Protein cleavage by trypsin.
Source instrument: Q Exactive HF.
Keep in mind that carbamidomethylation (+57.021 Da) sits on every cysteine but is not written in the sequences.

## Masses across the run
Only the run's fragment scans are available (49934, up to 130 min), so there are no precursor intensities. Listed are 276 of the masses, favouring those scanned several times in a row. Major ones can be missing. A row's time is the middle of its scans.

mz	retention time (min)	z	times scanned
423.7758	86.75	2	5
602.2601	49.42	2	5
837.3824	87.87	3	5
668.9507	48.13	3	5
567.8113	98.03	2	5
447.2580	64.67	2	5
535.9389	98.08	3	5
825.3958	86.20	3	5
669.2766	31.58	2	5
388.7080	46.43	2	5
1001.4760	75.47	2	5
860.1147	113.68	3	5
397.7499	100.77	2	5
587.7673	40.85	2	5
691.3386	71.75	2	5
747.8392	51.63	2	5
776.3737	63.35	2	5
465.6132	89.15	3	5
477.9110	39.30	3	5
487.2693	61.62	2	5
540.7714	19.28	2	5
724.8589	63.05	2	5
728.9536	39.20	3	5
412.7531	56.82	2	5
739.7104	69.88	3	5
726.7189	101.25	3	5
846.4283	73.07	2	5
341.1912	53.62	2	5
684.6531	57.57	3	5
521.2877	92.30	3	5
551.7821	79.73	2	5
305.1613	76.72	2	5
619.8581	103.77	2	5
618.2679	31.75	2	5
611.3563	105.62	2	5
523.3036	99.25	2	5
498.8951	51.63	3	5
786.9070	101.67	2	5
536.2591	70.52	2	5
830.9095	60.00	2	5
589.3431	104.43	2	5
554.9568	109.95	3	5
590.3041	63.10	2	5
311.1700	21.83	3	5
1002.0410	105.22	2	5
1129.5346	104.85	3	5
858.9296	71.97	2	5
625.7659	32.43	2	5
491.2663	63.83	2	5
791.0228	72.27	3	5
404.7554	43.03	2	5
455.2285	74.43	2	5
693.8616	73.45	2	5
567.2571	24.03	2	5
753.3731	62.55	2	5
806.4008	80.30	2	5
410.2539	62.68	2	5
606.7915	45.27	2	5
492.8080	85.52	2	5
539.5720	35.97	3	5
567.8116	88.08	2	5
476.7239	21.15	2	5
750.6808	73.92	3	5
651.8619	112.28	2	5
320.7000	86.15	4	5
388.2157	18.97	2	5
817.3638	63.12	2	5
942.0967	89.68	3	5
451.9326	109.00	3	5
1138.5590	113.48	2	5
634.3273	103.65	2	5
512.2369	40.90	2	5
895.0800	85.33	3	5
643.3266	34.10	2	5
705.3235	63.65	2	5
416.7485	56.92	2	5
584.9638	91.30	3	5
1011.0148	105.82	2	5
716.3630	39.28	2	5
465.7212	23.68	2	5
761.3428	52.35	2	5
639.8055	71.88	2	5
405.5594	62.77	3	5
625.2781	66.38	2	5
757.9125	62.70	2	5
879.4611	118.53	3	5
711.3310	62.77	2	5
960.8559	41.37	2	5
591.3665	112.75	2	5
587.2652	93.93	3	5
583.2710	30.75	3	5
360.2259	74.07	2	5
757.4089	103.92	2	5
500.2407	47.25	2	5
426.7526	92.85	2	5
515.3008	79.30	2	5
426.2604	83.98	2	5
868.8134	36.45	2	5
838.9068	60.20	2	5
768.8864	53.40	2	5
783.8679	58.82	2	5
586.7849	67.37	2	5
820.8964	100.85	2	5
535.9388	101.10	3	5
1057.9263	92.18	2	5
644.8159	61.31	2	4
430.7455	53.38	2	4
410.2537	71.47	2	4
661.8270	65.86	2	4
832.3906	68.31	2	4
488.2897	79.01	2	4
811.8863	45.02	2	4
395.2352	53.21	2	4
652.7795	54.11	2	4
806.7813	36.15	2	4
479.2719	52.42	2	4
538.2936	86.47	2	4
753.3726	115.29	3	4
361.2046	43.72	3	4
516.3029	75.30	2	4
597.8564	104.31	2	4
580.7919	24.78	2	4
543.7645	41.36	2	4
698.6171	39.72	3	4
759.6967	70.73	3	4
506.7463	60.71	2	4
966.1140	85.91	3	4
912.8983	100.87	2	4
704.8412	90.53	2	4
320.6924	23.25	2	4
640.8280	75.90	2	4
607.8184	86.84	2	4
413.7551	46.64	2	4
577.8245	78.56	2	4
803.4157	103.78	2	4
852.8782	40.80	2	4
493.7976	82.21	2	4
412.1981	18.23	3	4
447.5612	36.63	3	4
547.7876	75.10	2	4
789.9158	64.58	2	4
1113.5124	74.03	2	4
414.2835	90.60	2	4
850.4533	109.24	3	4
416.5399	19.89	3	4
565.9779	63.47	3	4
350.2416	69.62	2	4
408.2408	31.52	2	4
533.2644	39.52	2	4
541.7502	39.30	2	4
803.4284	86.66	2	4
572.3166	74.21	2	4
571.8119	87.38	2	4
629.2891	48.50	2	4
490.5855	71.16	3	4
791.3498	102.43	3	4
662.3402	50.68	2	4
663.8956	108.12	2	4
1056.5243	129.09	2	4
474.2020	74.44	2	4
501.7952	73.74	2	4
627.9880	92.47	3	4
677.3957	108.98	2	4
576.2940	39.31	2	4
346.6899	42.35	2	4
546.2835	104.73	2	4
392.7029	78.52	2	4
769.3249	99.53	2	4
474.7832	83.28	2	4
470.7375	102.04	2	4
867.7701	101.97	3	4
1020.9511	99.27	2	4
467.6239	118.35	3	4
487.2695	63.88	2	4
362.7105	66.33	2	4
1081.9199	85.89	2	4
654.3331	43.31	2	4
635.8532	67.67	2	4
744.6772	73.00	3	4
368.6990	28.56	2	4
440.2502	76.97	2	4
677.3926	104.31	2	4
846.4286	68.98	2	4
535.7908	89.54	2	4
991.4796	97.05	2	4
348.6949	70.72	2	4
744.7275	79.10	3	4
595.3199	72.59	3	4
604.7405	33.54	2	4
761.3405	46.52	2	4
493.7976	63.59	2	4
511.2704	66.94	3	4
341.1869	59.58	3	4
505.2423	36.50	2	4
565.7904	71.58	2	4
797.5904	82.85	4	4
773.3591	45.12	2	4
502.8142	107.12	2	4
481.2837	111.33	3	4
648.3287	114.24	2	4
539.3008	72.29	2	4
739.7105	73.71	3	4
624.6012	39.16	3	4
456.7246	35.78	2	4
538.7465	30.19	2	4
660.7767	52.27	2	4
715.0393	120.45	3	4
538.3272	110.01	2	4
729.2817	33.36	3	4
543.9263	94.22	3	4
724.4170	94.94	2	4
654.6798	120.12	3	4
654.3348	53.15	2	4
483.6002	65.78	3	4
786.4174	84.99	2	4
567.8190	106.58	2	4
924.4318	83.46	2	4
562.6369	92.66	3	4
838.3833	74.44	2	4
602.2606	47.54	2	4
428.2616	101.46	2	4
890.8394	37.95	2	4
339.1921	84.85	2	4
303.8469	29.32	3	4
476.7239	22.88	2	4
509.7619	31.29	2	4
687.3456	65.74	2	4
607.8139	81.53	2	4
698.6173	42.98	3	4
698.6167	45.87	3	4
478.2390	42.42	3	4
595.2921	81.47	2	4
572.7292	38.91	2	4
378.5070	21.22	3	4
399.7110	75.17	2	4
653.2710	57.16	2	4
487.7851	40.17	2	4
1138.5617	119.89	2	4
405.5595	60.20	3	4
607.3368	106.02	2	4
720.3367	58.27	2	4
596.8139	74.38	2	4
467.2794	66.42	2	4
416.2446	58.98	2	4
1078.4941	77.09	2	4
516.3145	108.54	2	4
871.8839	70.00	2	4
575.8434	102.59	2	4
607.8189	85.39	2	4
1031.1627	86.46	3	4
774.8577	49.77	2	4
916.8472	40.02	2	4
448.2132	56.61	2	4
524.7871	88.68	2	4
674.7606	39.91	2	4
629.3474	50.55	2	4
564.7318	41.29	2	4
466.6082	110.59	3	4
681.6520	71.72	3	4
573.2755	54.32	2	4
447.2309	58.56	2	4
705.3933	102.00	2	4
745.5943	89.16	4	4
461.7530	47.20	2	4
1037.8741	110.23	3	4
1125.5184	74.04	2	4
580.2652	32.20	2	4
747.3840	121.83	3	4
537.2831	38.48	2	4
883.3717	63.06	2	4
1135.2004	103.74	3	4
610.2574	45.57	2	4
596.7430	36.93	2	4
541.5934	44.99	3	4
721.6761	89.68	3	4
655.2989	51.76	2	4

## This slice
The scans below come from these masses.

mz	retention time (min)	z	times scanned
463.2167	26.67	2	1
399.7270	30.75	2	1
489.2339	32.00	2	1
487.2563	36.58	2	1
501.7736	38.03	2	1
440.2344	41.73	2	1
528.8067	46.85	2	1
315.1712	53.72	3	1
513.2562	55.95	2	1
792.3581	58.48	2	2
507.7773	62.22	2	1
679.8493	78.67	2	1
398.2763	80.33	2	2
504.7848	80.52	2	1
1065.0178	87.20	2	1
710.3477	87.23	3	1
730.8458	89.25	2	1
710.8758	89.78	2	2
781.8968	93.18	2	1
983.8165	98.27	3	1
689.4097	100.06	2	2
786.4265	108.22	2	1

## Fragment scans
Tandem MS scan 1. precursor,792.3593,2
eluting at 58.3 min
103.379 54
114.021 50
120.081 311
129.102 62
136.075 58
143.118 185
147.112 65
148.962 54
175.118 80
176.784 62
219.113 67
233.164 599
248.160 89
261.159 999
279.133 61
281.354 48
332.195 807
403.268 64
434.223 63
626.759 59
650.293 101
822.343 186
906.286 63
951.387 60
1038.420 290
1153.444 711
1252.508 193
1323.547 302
Assignment: LFAVN[+0.9840]SEGDSEADTK (confidence 0.99)
Ion assignments:
| m/z | ion |
|---|---|
| 147.112 | y1 +K |
| 248.160 | y2 +T |
| 434.223 | y4 +AD |
| 650.293 | y6 +SE |
| 822.343 | y8 +GD |
| 951.387 | y9 +E |
| 1038.420 | y10 +S |
| 1153.444 | y11 +N[+0.9840] |
| 1252.508 | y12 +V |
| 626.759 | y12++ |
| 1323.547 | y13 +A |
| 261.159 | b2 +LF |
| 332.195 | b3 +A |
| 129.102 | y1-H2O |
| 233.164 | a2 |
| 219.113 | internal FA |
| 120.081 | imm(F) |

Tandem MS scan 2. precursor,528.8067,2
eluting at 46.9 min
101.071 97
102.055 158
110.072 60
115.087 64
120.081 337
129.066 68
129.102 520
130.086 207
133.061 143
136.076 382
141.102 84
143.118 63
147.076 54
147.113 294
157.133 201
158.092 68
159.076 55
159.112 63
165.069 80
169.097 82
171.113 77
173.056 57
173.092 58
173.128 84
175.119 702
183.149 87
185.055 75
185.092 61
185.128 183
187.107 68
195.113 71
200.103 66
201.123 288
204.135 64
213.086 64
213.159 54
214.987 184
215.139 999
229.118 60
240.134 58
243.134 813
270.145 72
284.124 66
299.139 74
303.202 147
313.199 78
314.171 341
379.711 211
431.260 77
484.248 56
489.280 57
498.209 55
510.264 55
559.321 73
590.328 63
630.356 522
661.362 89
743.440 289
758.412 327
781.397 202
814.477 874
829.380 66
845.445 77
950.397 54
Assignment: LEALAQQGVK (confidence 0.99)
Ion assignments:
| m/z | ion |
|---|---|
| 147.113 | y1 +K |
| 303.202 | y3 +GV |
| 431.260 | y4 +Q |
| 559.321 | y5 +Q |
| 630.356 | y6 +A |
| 743.440 | y7 +L |
| 814.477 | y8 +A |
| 243.134 | b2 +LE |
| 314.171 | b3 +A |
| 129.102 | y1-H2O |
| 130.086 | y1-NH3 |
| 215.139 | a2 |
| 157.133 | internal AL-CO |
| 185.128 | internal AL |
| 200.103 | internal AQ |
| 101.071 | imm(Q) |
| 102.055 | imm(E) |

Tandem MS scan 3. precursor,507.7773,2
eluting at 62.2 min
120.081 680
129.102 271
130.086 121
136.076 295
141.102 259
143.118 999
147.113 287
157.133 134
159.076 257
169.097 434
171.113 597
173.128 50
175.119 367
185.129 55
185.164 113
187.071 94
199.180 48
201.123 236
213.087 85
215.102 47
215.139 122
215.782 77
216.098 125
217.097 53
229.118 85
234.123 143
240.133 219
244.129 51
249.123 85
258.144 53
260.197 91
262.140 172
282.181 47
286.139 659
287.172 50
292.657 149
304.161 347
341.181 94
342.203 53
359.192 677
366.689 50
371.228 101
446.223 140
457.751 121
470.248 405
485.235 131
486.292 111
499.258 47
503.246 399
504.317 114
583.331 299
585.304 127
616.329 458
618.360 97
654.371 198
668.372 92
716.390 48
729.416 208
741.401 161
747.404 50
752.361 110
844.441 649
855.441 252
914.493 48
Assignment: AVDLLGSPDK (confidence 0.99)
Ion assignments:
| m/z | ion |
|---|---|
| 147.113 | y1 +K |
| 262.140 | y2 +D |
| 359.192 | y3 +P |
| 446.223 | y4 +S |
| 503.246 | y5 +G |
| 616.329 | y6 +L |
| 729.416 | y7 +L |
| 844.441 | y8 +D |
| 171.113 | b2 +AV |
| 286.139 | b3 +D |
| 129.102 | y1-H2O |
| 130.086 | y1-NH3 |
| 244.129 | y2-H2O |
| 341.181 | y3-H2O |
| 485.235 | y5-H2O |
| 143.118 | a2 |
| 258.144 | a3 |
| 499.258 | p-NH3++ |
| 201.123 | internal DL-CO |
| 213.087 | internal PD |
| 215.102 | internal VD |
| 229.118 | internal DL |
| 342.203 | internal DLL |
| 371.228 | internal LLGS |

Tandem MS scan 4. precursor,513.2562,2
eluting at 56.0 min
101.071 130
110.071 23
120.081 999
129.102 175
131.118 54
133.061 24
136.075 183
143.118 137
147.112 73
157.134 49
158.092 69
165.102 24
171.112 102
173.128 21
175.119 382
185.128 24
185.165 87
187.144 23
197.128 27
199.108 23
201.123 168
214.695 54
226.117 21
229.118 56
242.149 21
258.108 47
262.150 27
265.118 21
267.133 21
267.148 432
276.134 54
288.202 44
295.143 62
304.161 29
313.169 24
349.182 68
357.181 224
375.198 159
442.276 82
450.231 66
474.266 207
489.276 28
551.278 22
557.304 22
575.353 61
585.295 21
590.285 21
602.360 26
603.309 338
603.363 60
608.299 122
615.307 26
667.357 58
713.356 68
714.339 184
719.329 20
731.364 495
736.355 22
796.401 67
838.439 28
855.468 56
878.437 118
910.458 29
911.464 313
Assignment: FFQEVAER (confidence 0.99)
Ion assignments:
| m/z | ion |
|---|---|
| 175.119 | y1 +R |
| 304.161 | y2 +E |
| 375.198 | y3 +A |
| 474.266 | y4 +V |
| 603.309 | y5 +E |
| 731.364 | y6 +Q |
| 878.437 | y7 +F |
| 295.143 | b2 +FF |
| 158.092 | y1-NH3 |
| 585.295 | y5-H2O |
| 713.356 | y6-H2O |
| 714.339 | y6-NH3 |
| 267.148 | a2 |
| 143.118 | internal VA-CO |
| 171.112 | internal VA |
| 201.123 | internal EV-CO |
| 229.118 | internal EV |
| 258.108 | internal QE |
| 276.134 | internal FQ |
| 101.071 | imm(Q) |
| 120.081 | imm(F) |

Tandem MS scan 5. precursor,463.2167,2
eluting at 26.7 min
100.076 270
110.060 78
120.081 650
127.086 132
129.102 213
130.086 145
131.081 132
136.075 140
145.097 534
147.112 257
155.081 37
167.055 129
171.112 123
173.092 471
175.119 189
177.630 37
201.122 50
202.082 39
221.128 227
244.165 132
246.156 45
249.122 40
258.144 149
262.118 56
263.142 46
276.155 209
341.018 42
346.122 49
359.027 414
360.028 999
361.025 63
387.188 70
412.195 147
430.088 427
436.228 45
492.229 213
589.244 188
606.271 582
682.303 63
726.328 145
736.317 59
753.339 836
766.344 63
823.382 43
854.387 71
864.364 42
Assignment: ATFNSEEK (confidence 0.99)
Ion assignments:
| m/z | ion |
|---|---|
| 147.112 | y1 +K |
| 276.155 | y2 +E |
| 492.229 | y4 +SE |
| 606.271 | y5 +N |
| 753.339 | y6 +F |
| 854.387 | y7 +T |
| 173.092 | b2 +AT |
| 129.102 | y1-H2O |
| 130.086 | y1-NH3 |
| 258.144 | y2-H2O |
| 387.188 | y3-H2O |
| 589.244 | y5-NH3 |
| 736.317 | y6-NH3 |
| 155.081 | b2-H2O |
| 145.097 | a2 |
| 202.082 | internal NS |
| 221.128 | internal TF-CO |
| 249.122 | internal TF |
| 262.118 | internal FN |
| 346.122 | internal SEE |
| 120.081 | imm(F) |

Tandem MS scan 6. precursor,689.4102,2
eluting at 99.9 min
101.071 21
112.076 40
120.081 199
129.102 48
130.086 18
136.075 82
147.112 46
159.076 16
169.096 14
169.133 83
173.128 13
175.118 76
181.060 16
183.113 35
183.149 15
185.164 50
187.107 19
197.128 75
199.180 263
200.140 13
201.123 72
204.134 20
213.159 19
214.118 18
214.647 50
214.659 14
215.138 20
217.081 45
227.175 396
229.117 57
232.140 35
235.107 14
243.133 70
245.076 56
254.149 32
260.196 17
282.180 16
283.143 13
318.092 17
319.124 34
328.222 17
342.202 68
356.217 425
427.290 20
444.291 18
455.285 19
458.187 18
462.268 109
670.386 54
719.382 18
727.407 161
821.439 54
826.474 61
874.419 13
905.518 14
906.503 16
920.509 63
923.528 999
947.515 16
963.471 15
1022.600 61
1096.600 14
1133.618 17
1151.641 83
Assignment: ILEVPVGPELVGR (confidence 0.99)
Ion assignments:
| m/z | ion |
|---|---|
| 175.118 | y1 +R |
| 232.140 | y2 +G |
| 444.291 | y4 +LV |
| 670.386 | y6 +PE |
| 727.407 | y7 +G |
| 826.474 | y8 +V |
| 923.528 | y9 +P |
| 462.268 | y9++ |
| 1022.600 | y10 +V |
| 1151.641 | y11 +E |
| 227.175 | b2 +IL |
| 356.217 | b3 +E |
| 455.285 | b4 +V |
| 905.518 | y9-H2O |
| 906.503 | y9-NH3 |
| 1133.618 | y11-H2O |
| 199.180 | a2 |
| 328.222 | a3 |
| 427.290 | a4 |
| 169.133 | internal VP-CO |
| 185.164 | internal LV-CO |
| 197.128 | internal VP |
| 201.123 | internal EV-CO |
| 213.159 | internal LV |
| 215.138 | internal LE-CO |
| 229.117 | internal EV |
| 243.133 | internal LE |
| 254.149 | internal PVG |
| 342.202 | internal LEV |

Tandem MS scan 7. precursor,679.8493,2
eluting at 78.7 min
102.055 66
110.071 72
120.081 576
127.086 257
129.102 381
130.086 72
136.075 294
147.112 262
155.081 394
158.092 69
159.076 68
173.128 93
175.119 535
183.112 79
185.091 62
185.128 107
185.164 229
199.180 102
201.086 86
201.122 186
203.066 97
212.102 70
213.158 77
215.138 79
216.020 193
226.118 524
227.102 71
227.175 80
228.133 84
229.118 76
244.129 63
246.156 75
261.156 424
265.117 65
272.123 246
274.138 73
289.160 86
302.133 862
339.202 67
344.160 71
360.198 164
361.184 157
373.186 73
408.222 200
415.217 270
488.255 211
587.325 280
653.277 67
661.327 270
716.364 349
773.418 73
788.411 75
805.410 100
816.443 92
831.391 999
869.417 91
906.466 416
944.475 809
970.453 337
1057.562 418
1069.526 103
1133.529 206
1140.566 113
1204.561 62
Assignment: SDVLLDEVQAGGR (confidence 0.99)
Ion assignments:
| m/z | ion |
|---|---|
| 175.119 | y1 +R |
| 289.160 | y3 +GG |
| 360.198 | y4 +A |
| 488.255 | y5 +Q |
| 587.325 | y6 +V |
| 716.364 | y7 +E |
| 831.391 | y8 +D |
| 944.475 | y9 +L |
| 1057.562 | y10 +L |
| 203.066 | b2 +SD |
| 302.133 | b3 +V |
| 415.217 | b4 +L |
| 158.092 | y1-NH3 |
| 274.138 | a3 |
| 102.055 | imm(E) |
Likely also present: GPAYTEM[+15.9949]SLFAR, 2+, precursor 679.82. Ions: b2 155.081, b3 226.118, y2 246.156, y7 869.417, y9 1133.529, y10 1204.561

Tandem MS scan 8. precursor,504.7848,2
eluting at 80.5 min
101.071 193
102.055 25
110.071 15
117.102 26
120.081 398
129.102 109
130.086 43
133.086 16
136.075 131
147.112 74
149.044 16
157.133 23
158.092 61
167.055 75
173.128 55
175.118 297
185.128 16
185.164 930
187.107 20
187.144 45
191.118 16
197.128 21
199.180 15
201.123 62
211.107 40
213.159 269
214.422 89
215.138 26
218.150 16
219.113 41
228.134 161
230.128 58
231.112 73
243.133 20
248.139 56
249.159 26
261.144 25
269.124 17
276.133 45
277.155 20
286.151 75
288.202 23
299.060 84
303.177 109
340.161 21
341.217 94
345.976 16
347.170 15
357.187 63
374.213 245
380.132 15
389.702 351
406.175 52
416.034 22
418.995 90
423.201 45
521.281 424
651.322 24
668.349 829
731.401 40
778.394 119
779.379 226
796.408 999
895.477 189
Assignment: IVQFFAQR (confidence 0.99)
Ion assignments:
| m/z | ion |
|---|---|
| 175.118 | y1 +R |
| 303.177 | y2 +Q |
| 374.213 | y3 +A |
| 521.281 | y4 +F |
| 261.144 | y4++ |
| 668.349 | y5 +F |
| 796.408 | y6 +Q |
| 895.477 | y7 +V |
| 213.159 | b2 +IV |
| 341.217 | b3 +Q |
| 158.092 | y1-NH3 |
| 286.151 | y2-NH3 |
| 357.187 | y3-NH3 |
| 651.322 | y5-NH3 |
| 779.379 | y6-NH3 |
| 185.164 | a2 |
| 191.118 | internal FA-CO |
| 219.113 | internal FA |
| 228.134 | internal VQ |
| 248.139 | internal QF-CO |
| 276.133 | internal QF |
| 347.170 | internal FAQ |
| 423.201 | internal QFF |
| 101.071 | imm(Q) |
| 120.081 | imm(F) |

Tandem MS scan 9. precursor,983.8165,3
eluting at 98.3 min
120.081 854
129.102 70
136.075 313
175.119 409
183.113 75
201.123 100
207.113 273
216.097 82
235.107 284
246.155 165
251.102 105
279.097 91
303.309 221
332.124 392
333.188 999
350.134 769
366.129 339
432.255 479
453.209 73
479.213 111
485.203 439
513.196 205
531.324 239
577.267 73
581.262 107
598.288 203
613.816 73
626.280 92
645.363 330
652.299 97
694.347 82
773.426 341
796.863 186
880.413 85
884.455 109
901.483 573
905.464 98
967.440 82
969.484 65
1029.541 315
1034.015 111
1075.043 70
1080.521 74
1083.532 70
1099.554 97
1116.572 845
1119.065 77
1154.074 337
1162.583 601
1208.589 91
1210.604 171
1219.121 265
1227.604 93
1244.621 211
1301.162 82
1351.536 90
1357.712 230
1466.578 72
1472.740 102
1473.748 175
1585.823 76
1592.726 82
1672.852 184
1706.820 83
Assignment: FSDYLSAVEQHSLDLQSQQQNVVSAR (confidence 0.99)
Ion assignments:
| m/z | ion |
|---|---|
| 175.119 | y1 +R |
| 246.155 | y2 +A |
| 333.188 | y3 +S |
| 432.255 | y4 +V |
| 531.324 | y5 +V |
| 645.363 | y6 +N |
| 773.426 | y7 +Q |
| 901.483 | y8 +Q |
| 1029.541 | y9 +Q |
| 1116.572 | y10 +S |
| 1244.621 | y11 +Q |
| 1357.712 | y12 +L |
| 1472.740 | y13 +D |
| 1585.823 | y14 +L |
| 1672.852 | y15 +S |
| 905.464 | y16++ +H |
| 969.484 | y17++ +Q |
| 1034.015 | y18++ +E |
| 1119.065 | y20++ +AV |
| 1162.583 | y21++ +S |
| 1219.121 | y22++ +L |
| 235.107 | b2 +FS |
| 350.134 | b3 +D |
| 513.196 | b4 +Y |
| 626.280 | b5 +L |
| 1592.726 | b14 |
| 796.863 | b14++ |
| 884.455 | y8-NH3 |
| 1099.554 | y10-NH3 |
| 1227.604 | y11-NH3 |
| 613.816 | y11-H2O++ |
| 1154.074 | y21-NH3++ |
| 1210.604 | y22-NH3++ |
| 332.124 | b3-H2O |
| 207.113 | a2 |
| 485.203 | a4 |
| 598.288 | a5 |
| 183.113 | internal LS-H2O |
| 201.123 | internal LS |
| 216.097 | internal QS |
| 251.102 | internal DY-CO |
| 279.097 | internal DY |
| 366.129 | internal SDY |
| 453.209 | internal HSLD |
| 479.213 | internal SDYL |
| 120.081 | imm(F) |
| 136.075 | imm(Y) |
| 1473.748 | y13 13C |

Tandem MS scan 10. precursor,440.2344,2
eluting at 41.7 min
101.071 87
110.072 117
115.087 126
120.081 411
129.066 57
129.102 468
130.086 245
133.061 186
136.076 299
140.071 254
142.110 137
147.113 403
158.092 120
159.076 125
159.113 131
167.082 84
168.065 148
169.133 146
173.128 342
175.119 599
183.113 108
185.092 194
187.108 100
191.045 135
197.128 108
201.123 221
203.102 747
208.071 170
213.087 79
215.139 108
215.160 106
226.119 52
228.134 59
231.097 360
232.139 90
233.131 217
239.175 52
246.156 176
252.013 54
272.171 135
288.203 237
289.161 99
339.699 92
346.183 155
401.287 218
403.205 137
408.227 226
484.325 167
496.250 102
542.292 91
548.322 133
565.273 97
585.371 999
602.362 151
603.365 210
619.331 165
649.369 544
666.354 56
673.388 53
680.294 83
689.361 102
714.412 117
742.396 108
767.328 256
Assignment: TETM[+15.9949]ILR (confidence 0.99)
Ion assignments:
| m/z | ion |
|---|---|
| 175.119 | y1 +R |
| 288.203 | y2 +L |
| 401.287 | y3 +I |
| 548.322 | y4 +M[+15.9949] |
| 649.369 | y5 +T |
| 231.097 | b2 +TE |
| 158.092 | y1-NH3 |
| 484.325 | y4-CH4SO |
| 585.371 | y5-CH4SO |
| 714.412 | y6-CH4SO |
| 213.087 | b2-H2O |
| 203.102 | a2 |

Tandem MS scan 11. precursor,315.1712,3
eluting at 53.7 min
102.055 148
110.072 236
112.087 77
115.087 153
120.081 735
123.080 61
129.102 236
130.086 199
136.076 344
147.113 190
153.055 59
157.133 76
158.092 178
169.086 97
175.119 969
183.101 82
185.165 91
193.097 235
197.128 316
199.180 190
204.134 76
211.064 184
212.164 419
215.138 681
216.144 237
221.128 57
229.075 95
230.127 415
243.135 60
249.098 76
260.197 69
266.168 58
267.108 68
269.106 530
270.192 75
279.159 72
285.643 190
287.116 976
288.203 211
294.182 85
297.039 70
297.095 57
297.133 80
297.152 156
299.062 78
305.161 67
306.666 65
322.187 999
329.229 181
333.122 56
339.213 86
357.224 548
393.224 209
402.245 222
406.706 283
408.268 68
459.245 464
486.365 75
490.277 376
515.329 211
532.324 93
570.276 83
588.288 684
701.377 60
Assignment: IEIEHFR (confidence 0.99)
Ion assignments:
| m/z | ion |
|---|---|
| 175.119 | y1 +R |
| 322.187 | y2 +F |
| 459.245 | y3 +H |
| 230.127 | y3++ |
| 588.288 | y4 +E |
| 701.377 | y5 +I |
| 243.135 | b2 +IE |
| 158.092 | y1-NH3 |
| 305.161 | y2-NH3 |
| 570.276 | y4-H2O |
| 285.643 | y4-H2O++ |
| 406.706 | y6-H2O++ |
| 215.138 | a2 |
| 249.098 | internal EH-H2O |
| 267.108 | internal EH |
| 102.055 | imm(E) |
| 110.072 | imm(H) |
| 112.087 | imm(R-NH3) |
| 120.081 | imm(F) |
| 216.144 | a2 13C |

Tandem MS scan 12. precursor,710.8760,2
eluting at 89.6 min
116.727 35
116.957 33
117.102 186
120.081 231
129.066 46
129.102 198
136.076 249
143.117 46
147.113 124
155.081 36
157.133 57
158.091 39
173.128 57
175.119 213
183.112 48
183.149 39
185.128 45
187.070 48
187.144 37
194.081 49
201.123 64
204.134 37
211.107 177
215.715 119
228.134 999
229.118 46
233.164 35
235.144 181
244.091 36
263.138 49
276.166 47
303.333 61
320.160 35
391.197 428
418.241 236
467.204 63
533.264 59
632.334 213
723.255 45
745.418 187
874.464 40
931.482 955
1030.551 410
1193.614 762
Assignment: VQYVGEIVDAATR (confidence 0.99)
Ion assignments:
| m/z | ion |
|---|---|
| 175.119 | y1 +R |
| 276.166 | y2 +T |
| 418.241 | y4 +AA |
| 533.264 | y5 +D |
| 632.334 | y6 +V |
| 745.418 | y7 +I |
| 874.464 | y8 +E |
| 931.482 | y9 +G |
| 1030.551 | y10 +V |
| 1193.614 | y11 +Y |
| 228.134 | b2 +VQ |
| 391.197 | b3 +Y |
| 158.091 | y1-NH3 |
| 211.107 | b2-NH3 |
| 187.070 | internal GE |
| 235.144 | internal YV-CO |
| 263.138 | internal YV |
| 320.160 | internal YVG |
| 136.076 | imm(Y) |

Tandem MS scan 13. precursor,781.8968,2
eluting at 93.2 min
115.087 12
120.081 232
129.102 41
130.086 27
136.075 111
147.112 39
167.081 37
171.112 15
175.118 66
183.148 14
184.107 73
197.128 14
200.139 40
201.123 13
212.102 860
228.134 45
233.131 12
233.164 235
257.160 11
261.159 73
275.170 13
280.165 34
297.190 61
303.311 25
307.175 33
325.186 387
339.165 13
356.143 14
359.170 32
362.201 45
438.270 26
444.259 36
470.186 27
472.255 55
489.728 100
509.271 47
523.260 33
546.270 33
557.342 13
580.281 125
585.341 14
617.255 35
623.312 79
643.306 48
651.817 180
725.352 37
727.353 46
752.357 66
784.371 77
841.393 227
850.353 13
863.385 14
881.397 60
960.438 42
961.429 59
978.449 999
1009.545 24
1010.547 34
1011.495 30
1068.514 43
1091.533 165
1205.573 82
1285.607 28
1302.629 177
Assignment: IFPNLPEENFSQK (confidence 0.99)
Ion assignments:
| m/z | ion |
|---|---|
| 147.112 | y1 +K |
| 275.170 | y2 +Q |
| 362.201 | y3 +S |
| 509.271 | y4 +F |
| 623.312 | y5 +N |
| 752.357 | y6 +E |
| 881.397 | y7 +E |
| 978.449 | y8 +P |
| 489.728 | y8++ |
| 1091.533 | y9 +L |
| 546.270 | y9++ |
| 1205.573 | y10 +N |
| 1302.629 | y11 +P |
| 651.817 | y11++ |
| 725.352 | y12++ +F |
| 261.159 | b2 +IF |
| 472.255 | b4 +PN |
| 585.341 | b5 +L |
| 129.102 | y1-H2O |
| 130.086 | y1-NH3 |
| 257.160 | y2-H2O |
| 863.385 | y7-H2O |
| 960.438 | y8-H2O |
| 961.429 | y8-NH3 |
| 1285.607 | y11-NH3 |
| 643.306 | y11-NH3++ |
| 233.164 | a2 |
| 444.259 | a4 |
| 557.342 | a5 |
| 184.107 | internal PN-CO |
| 200.139 | internal NL-CO |
| 212.102 | internal PN |
| 228.134 | internal NL |
| 325.186 | internal PNL |
| 356.143 | internal PEE |
| 359.170 | internal FPN |
| 470.186 | internal PEEN |
| 617.255 | internal PEENF |
| 120.081 | imm(F) |

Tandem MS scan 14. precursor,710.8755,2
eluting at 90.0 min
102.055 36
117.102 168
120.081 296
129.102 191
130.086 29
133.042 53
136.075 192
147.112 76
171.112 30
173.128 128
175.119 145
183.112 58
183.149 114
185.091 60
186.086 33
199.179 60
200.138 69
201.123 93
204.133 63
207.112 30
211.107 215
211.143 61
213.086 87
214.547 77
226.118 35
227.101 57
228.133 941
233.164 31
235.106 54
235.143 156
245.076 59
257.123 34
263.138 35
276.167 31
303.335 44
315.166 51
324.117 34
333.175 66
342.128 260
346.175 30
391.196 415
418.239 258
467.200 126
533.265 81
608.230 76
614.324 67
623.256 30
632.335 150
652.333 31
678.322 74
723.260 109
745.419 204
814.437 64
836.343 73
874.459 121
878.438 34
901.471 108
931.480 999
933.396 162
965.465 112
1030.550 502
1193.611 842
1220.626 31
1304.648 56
Same precursor as scan 12 and at about the same time. The peaks in common include that scan's y4, y5, y6, y7, y8, y9, y10 and y11.
Assignment: VQYVGEIVDAATR (confidence 0.99)
Ion assignments:
| m/z | ion |
|---|---|
| 175.119 | y1 +R |
| 276.167 | y2 +T |
| 418.239 | y4 +AA |
| 533.265 | y5 +D |
| 632.335 | y6 +V |
| 745.419 | y7 +I |
| 874.459 | y8 +E |
| 931.480 | y9 +G |
| 1030.550 | y10 +V |
| 1193.611 | y11 +Y |
| 228.133 | b2 +VQ |
| 391.196 | b3 +Y |
| 614.324 | y6-H2O |
| 1304.648 | y12-NH3 |
| 652.333 | y12-H2O++ |
| 211.107 | b2-NH3 |
| 200.138 | a2 |
| 235.143 | internal YV-CO |
| 263.138 | internal YV |
| 102.055 | imm(E) |
| 136.075 | imm(Y) |

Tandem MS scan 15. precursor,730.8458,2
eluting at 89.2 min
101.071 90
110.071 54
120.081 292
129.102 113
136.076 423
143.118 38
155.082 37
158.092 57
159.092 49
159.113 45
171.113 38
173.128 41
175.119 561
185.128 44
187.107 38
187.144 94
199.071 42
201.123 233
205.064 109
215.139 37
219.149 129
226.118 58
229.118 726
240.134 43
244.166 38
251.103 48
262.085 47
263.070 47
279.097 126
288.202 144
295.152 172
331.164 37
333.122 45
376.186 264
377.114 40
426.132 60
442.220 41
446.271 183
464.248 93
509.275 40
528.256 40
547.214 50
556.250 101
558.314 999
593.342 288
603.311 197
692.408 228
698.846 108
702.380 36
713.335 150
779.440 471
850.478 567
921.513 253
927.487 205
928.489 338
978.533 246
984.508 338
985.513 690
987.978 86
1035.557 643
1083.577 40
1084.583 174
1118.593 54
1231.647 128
Assignment: YDM[+15.9949]GGAASVFGTLR (confidence 0.99)
Ion assignments:
| m/z | ion |
|---|---|
| 175.119 | y1 +R |
| 288.202 | y2 +L |
| 446.271 | y4 +GT |
| 593.342 | y5 +F |
| 692.408 | y6 +V |
| 779.440 | y7 +S |
| 850.478 | y8 +A |
| 921.513 | y9 +A |
| 978.533 | y10 +G |
| 1035.557 | y11 +G |
| 279.097 | b2 +YD |
| 426.132 | b3 +M[+15.9949] |
| 158.092 | y1-NH3 |
| 509.275 | y11-H2O++ |
| 1118.593 | y12-CH4SO |
| 547.214 | b6-CH4SO |
| 251.103 | a2 |
| 698.846 | p-CH4SO++ |
| 159.113 | internal SV-CO |
| 187.107 | internal SV |
| 187.144 | internal TL-CO |
| 205.064 | internal M[+15.9949]G |
| 215.139 | internal TL |
| 262.085 | internal M[+15.9949]GG |
| 263.070 | internal DM[+15.9949] |
| 333.122 | internal M[+15.9949]GGA |
| 377.114 | internal DM[+15.9949]GG |
| 120.081 | imm(F) |
| 136.076 | imm(Y) |

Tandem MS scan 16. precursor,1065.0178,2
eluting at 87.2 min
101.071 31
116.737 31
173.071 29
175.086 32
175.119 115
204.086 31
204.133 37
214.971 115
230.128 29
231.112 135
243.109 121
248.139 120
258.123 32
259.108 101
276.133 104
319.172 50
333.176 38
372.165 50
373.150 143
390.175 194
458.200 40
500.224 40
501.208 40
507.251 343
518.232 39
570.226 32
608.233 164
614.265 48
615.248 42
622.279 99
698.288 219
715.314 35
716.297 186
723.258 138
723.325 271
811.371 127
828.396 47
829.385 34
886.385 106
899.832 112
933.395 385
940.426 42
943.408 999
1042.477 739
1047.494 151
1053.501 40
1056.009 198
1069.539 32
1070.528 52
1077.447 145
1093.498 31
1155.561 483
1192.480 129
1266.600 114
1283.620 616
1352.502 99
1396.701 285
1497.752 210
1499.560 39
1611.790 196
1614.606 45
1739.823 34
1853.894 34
Assignment: QFNQNTIQIVGYTDSTGSR (confidence 0.99)
Ion assignments:
| m/z | ion |
|---|---|
| 175.119 | y1 +R |
| 319.172 | y3 +GS |
| 507.251 | y5 +ST |
| 622.279 | y6 +D |
| 723.325 | y7 +T |
| 886.385 | y8 +Y |
| 943.408 | y9 +G |
| 1042.477 | y10 +V |
| 1155.561 | y11 +I |
| 1283.620 | y12 +Q |
| 1396.701 | y13 +I |
| 1497.752 | y14 +T |
| 1611.790 | y15 +N |
| 1853.894 | y17 +NQ |
| 276.133 | b2 +QF |
| 390.175 | b3 +N |
| 518.232 | b4 +Q |
| 1266.600 | y12-NH3 |
| 258.123 | b2-H2O |
| 259.108 | b2-NH3 |
| 372.165 | b3-H2O |
| 373.150 | b3-NH3 |
| 500.224 | b4-H2O |
| 501.208 | b4-NH3 |
| 614.265 | b5-H2O |
| 615.248 | b5-NH3 |
| 715.314 | b6-H2O |
| 716.297 | b6-NH3 |
| 828.396 | b7-H2O |
| 829.385 | b7-NH3 |
| 1069.539 | b9-H2O |
| 1070.528 | b9-NH3 |
| 101.071 | a1 |
| 248.139 | a2 |
| 1056.009 | p-H2O++ |
| 243.109 | internal NQ |
| 458.200 | internal NQNT |

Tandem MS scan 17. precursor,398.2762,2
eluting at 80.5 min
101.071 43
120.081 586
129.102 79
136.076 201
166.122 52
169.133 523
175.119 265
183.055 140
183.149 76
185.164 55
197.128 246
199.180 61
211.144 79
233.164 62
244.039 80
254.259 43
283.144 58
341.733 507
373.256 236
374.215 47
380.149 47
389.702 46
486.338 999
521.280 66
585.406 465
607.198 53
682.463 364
Assignment: IPVLVVR (confidence 0.50); alternatively LPVLVVR (confidence 0.50)
The I/L forms fit the peaks equally well.
Ion assignments for the leading candidate:
| m/z | ion |
|---|---|
| 175.119 | y1 +R |
| 373.256 | y3 +VV |
| 486.338 | y4 +L |
| 585.406 | y5 +V |
| 682.463 | y6 +P |
| 341.733 | y6++ |
| 211.144 | b2 +IP |
| 183.149 | a2 |
| 169.133 | internal PV-CO |
| 197.128 | internal PV |

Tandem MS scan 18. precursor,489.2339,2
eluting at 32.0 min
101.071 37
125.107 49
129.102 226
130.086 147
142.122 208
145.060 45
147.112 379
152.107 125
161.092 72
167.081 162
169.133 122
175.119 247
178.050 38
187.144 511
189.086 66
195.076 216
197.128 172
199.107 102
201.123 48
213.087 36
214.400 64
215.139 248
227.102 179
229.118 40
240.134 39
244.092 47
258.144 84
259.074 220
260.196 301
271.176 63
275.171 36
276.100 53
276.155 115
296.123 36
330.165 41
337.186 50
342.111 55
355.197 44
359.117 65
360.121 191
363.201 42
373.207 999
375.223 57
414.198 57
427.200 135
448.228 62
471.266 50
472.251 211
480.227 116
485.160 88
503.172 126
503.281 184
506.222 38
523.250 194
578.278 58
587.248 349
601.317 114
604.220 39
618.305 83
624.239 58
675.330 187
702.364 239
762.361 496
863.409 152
Assignment: QM[+15.9949]TIDPEK (confidence 0.99)
Ion assignments:
| m/z | ion |
|---|---|
| 147.112 | y1 +K |
| 276.155 | y2 +E |
| 373.207 | y3 +P |
| 601.317 | y5 +ID |
| 702.364 | y6 +T |
| 276.100 | b2 +QM[+15.9949] |
| 129.102 | y1-H2O |
| 130.086 | y1-NH3 |
| 258.144 | y2-H2O |
| 355.197 | y3-H2O |
| 259.074 | b2-NH3 |
| 360.121 | b3-NH3 |
| 587.248 | b5-H2O |
| 101.071 | a1 |
| 480.227 | p-H2O++ |
| 330.165 | internal TID |

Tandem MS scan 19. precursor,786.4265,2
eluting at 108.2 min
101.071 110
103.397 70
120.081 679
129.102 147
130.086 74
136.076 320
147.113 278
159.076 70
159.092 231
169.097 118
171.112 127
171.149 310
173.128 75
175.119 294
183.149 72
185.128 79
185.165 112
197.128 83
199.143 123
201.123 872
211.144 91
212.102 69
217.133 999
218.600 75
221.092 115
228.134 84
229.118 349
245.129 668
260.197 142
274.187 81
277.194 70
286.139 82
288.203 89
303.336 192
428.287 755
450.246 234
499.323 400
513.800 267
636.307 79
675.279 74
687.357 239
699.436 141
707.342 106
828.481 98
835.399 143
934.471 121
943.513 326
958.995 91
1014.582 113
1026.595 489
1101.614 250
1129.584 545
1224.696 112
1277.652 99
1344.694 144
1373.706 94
Assignment: VVPFWDESIAPAIK (confidence 0.99)
Ion assignments:
| m/z | ion |
|---|---|
| 147.113 | y1 +K |
| 260.197 | y2 +I |
| 428.287 | y4 +PA |
| 499.323 | y5 +A |
| 699.436 | y7 +SI |
| 828.481 | y8 +E |
| 943.513 | y9 +D |
| 1129.584 | y10 +W |
| 1373.706 | y12 +PF |
| 687.357 | y12++ |
| 199.143 | b2 +VV |
| 129.102 | y1-H2O |
| 130.086 | y1-NH3 |
| 171.149 | a2 |
| 675.279 | internal PFWDE |
| 120.081 | imm(F) |
| 159.092 | imm(W) |

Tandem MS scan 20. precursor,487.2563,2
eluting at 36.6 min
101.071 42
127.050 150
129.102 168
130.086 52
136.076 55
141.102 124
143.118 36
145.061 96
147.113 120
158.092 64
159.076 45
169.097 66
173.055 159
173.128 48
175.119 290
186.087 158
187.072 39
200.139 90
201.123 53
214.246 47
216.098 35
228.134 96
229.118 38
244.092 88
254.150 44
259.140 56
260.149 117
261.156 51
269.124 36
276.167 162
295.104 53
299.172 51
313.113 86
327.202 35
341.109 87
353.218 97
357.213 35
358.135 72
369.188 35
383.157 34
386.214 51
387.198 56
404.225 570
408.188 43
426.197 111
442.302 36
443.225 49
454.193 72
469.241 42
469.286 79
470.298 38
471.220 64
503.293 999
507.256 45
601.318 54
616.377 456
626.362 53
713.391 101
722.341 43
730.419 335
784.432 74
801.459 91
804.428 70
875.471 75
Assignment: GDANLVQTR (confidence 0.99)
Ion assignments:
| m/z | ion |
|---|---|
| 175.119 | y1 +R |
| 276.167 | y2 +T |
| 404.225 | y3 +Q |
| 503.293 | y4 +V |
| 616.377 | y5 +L |
| 730.419 | y6 +N |
| 801.459 | y7 +A |
| 173.055 | b2 +GD |
| 244.092 | b3 +A |
| 358.135 | b4 +N |
| 471.220 | b5 +L |
| 158.092 | y1-NH3 |
| 259.140 | y2-NH3 |
| 386.214 | y3-H2O |
| 387.198 | y3-NH3 |
| 713.391 | y6-NH3 |
| 784.432 | y7-NH3 |
| 341.109 | b4-NH3 |
| 454.193 | b5-NH3 |
| 145.061 | a2 |
| 216.098 | a3 |
| 443.225 | a5 |
| 159.076 | internal DA-CO |
| 186.087 | internal AN |
| 187.072 | internal DA |
| 200.139 | internal NL-CO |
| 228.134 | internal NL |
| 299.172 | internal ANL |
| 327.202 | internal NLV |
| 101.071 | imm(Q) |

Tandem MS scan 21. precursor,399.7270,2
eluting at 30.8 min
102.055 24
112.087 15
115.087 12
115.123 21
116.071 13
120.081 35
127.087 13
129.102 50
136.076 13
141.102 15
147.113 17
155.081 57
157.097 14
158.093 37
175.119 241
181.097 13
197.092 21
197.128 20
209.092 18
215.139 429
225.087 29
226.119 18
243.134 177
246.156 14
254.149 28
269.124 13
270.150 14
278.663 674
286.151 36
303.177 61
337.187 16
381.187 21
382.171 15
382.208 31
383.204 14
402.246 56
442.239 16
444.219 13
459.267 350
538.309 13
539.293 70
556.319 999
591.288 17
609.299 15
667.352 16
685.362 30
Assignment: IEPGVQR (confidence 0.99)
Ion assignments:
| m/z | ion |
|---|---|
| 175.119 | y1 +R |
| 303.177 | y2 +Q |
| 402.246 | y3 +V |
| 459.267 | y4 +G |
| 556.319 | y5 +P |
| 278.663 | y5++ |
| 685.362 | y6 +E |
| 243.134 | b2 +IE |
| 158.093 | y1-NH3 |
| 286.151 | y2-NH3 |
| 442.239 | y4-NH3 |
| 539.293 | y5-NH3 |
| 270.150 | y5-NH3++ |
| 667.352 | y6-H2O |
| 215.139 | a2 |
| 127.087 | internal PG-CO |
| 129.102 | internal GV-CO |
| 155.081 | internal PG |
| 157.097 | internal GV |
| 254.149 | internal PGV |
| 382.208 | internal PGVQ |
| 102.055 | imm(E) |
| 112.087 | imm(R-NH3) |

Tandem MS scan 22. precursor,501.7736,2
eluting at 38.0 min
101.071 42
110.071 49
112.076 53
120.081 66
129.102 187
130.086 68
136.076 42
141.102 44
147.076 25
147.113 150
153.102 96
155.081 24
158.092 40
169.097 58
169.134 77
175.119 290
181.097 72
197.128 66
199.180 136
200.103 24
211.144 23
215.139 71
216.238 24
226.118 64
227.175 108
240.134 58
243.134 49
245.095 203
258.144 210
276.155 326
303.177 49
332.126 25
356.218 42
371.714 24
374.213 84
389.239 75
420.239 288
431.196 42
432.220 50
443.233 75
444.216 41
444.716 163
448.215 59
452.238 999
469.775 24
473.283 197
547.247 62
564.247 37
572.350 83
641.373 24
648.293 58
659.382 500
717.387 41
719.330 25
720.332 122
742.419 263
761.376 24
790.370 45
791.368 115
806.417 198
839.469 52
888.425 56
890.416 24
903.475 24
Assignment: VPM[+15.9949]SVVAQR (confidence 0.99)
Ion assignments:
| m/z | ion |
|---|---|
| 175.119 | y1 +R |
| 303.177 | y2 +Q |
| 374.213 | y3 +A |
| 473.283 | y4 +V |
| 572.350 | y5 +V |
| 659.382 | y6 +S |
| 806.417 | y7 +M[+15.9949] |
| 903.475 | y8 +P |
| 452.238 | y8++ |
| 197.128 | b2 +VP |
| 431.196 | b4 +M[+15.9949]S |
| 158.092 | y1-NH3 |
| 641.373 | y6-H2O |
| 742.419 | y7-CH4SO |
| 839.469 | y8-CH4SO |
| 420.239 | y8-CH4SO++ |
| 443.233 | y8-H2O++ |
| 169.134 | a2 |
| 469.775 | p-CH4SO++ |
| 200.103 | internal AQ |
| 245.095 | internal PM[+15.9949] |
| 332.126 | internal PM[+15.9949]S |
| 101.071 | imm(Q) |

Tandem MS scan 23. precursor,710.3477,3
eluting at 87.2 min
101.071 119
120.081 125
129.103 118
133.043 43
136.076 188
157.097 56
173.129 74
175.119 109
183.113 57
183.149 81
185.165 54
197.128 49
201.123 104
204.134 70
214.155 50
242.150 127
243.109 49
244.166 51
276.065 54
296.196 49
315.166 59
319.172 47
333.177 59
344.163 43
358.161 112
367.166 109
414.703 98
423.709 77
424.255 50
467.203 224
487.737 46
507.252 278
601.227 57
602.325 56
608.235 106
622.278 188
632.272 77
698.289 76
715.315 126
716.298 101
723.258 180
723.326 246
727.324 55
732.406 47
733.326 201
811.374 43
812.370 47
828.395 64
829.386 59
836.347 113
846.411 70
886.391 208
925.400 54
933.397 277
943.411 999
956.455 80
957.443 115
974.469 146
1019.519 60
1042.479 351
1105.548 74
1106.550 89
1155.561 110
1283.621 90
The same neutral mass as scan 16, in a different charge state and at about the same time. Shared peaks include that scan's y5, y6, y7, y8, y9, y10, y11 and y12.
Assignment: QFNQNTIQIVGYTDSTGSR (confidence 0.99)
Ion assignments:
| m/z | ion |
|---|---|
| 175.119 | y1 +R |
| 319.172 | y3 +GS |
| 507.252 | y5 +ST |
| 622.278 | y6 +D |
| 723.326 | y7 +T |
| 886.391 | y8 +Y |
| 943.411 | y9 +G |
| 1042.479 | y10 +V |
| 1155.561 | y11 +I |
| 1283.621 | y12 +Q |
| 733.326 | b6 |
| 846.411 | b7 +I |
| 974.469 | b8 +Q |
| 925.400 | y9-H2O |
| 715.315 | b6-H2O |
| 716.298 | b6-NH3 |
| 828.395 | b7-H2O |
| 829.386 | b7-NH3 |
| 956.455 | b8-H2O |
| 957.443 | b8-NH3 |
| 101.071 | a1 |
| 129.103 | internal VG-CO |
| 157.097 | internal VG |
| 214.155 | internal IQ-CO |
| 242.150 | internal IQ |
| 243.109 | internal NQ |
| 120.081 | imm(F) |
| 136.076 | imm(Y) |

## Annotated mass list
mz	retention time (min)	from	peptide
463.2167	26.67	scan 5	ATFNSEEK
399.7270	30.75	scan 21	IEPGVQR
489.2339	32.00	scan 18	QM[+15.9949]TIDPEK
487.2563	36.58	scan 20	GDANLVQTR
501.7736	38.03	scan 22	VPM[+15.9949]SVVAQR
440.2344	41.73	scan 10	TETM[+15.9949]ILR
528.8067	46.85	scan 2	LEALAQQGVK
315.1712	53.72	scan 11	IEIEHFR
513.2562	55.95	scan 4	FFQEVAER
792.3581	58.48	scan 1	LFAVN[+0.9840]SEGDSEADTK
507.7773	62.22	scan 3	AVDLLGSPDK
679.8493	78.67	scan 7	SDVLLDEVQAGGR
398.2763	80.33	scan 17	IPVLVVR (I or L uncertain)
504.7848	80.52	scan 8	IVQFFAQR
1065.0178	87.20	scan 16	QFNQNTIQIVGYTDSTGSR
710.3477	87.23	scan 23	QFNQNTIQIVGYTDSTGSR
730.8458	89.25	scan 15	YDM[+15.9949]GGAASVFGTLR
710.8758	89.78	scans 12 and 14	VQYVGEIVDAATR
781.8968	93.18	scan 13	IFPNLPEENFSQK
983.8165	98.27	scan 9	FSDYLSAVEQHSLDLQSQQQNVVSAR
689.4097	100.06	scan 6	ILEVPVGPELVGR
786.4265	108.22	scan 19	VVPFWDESIAPAIK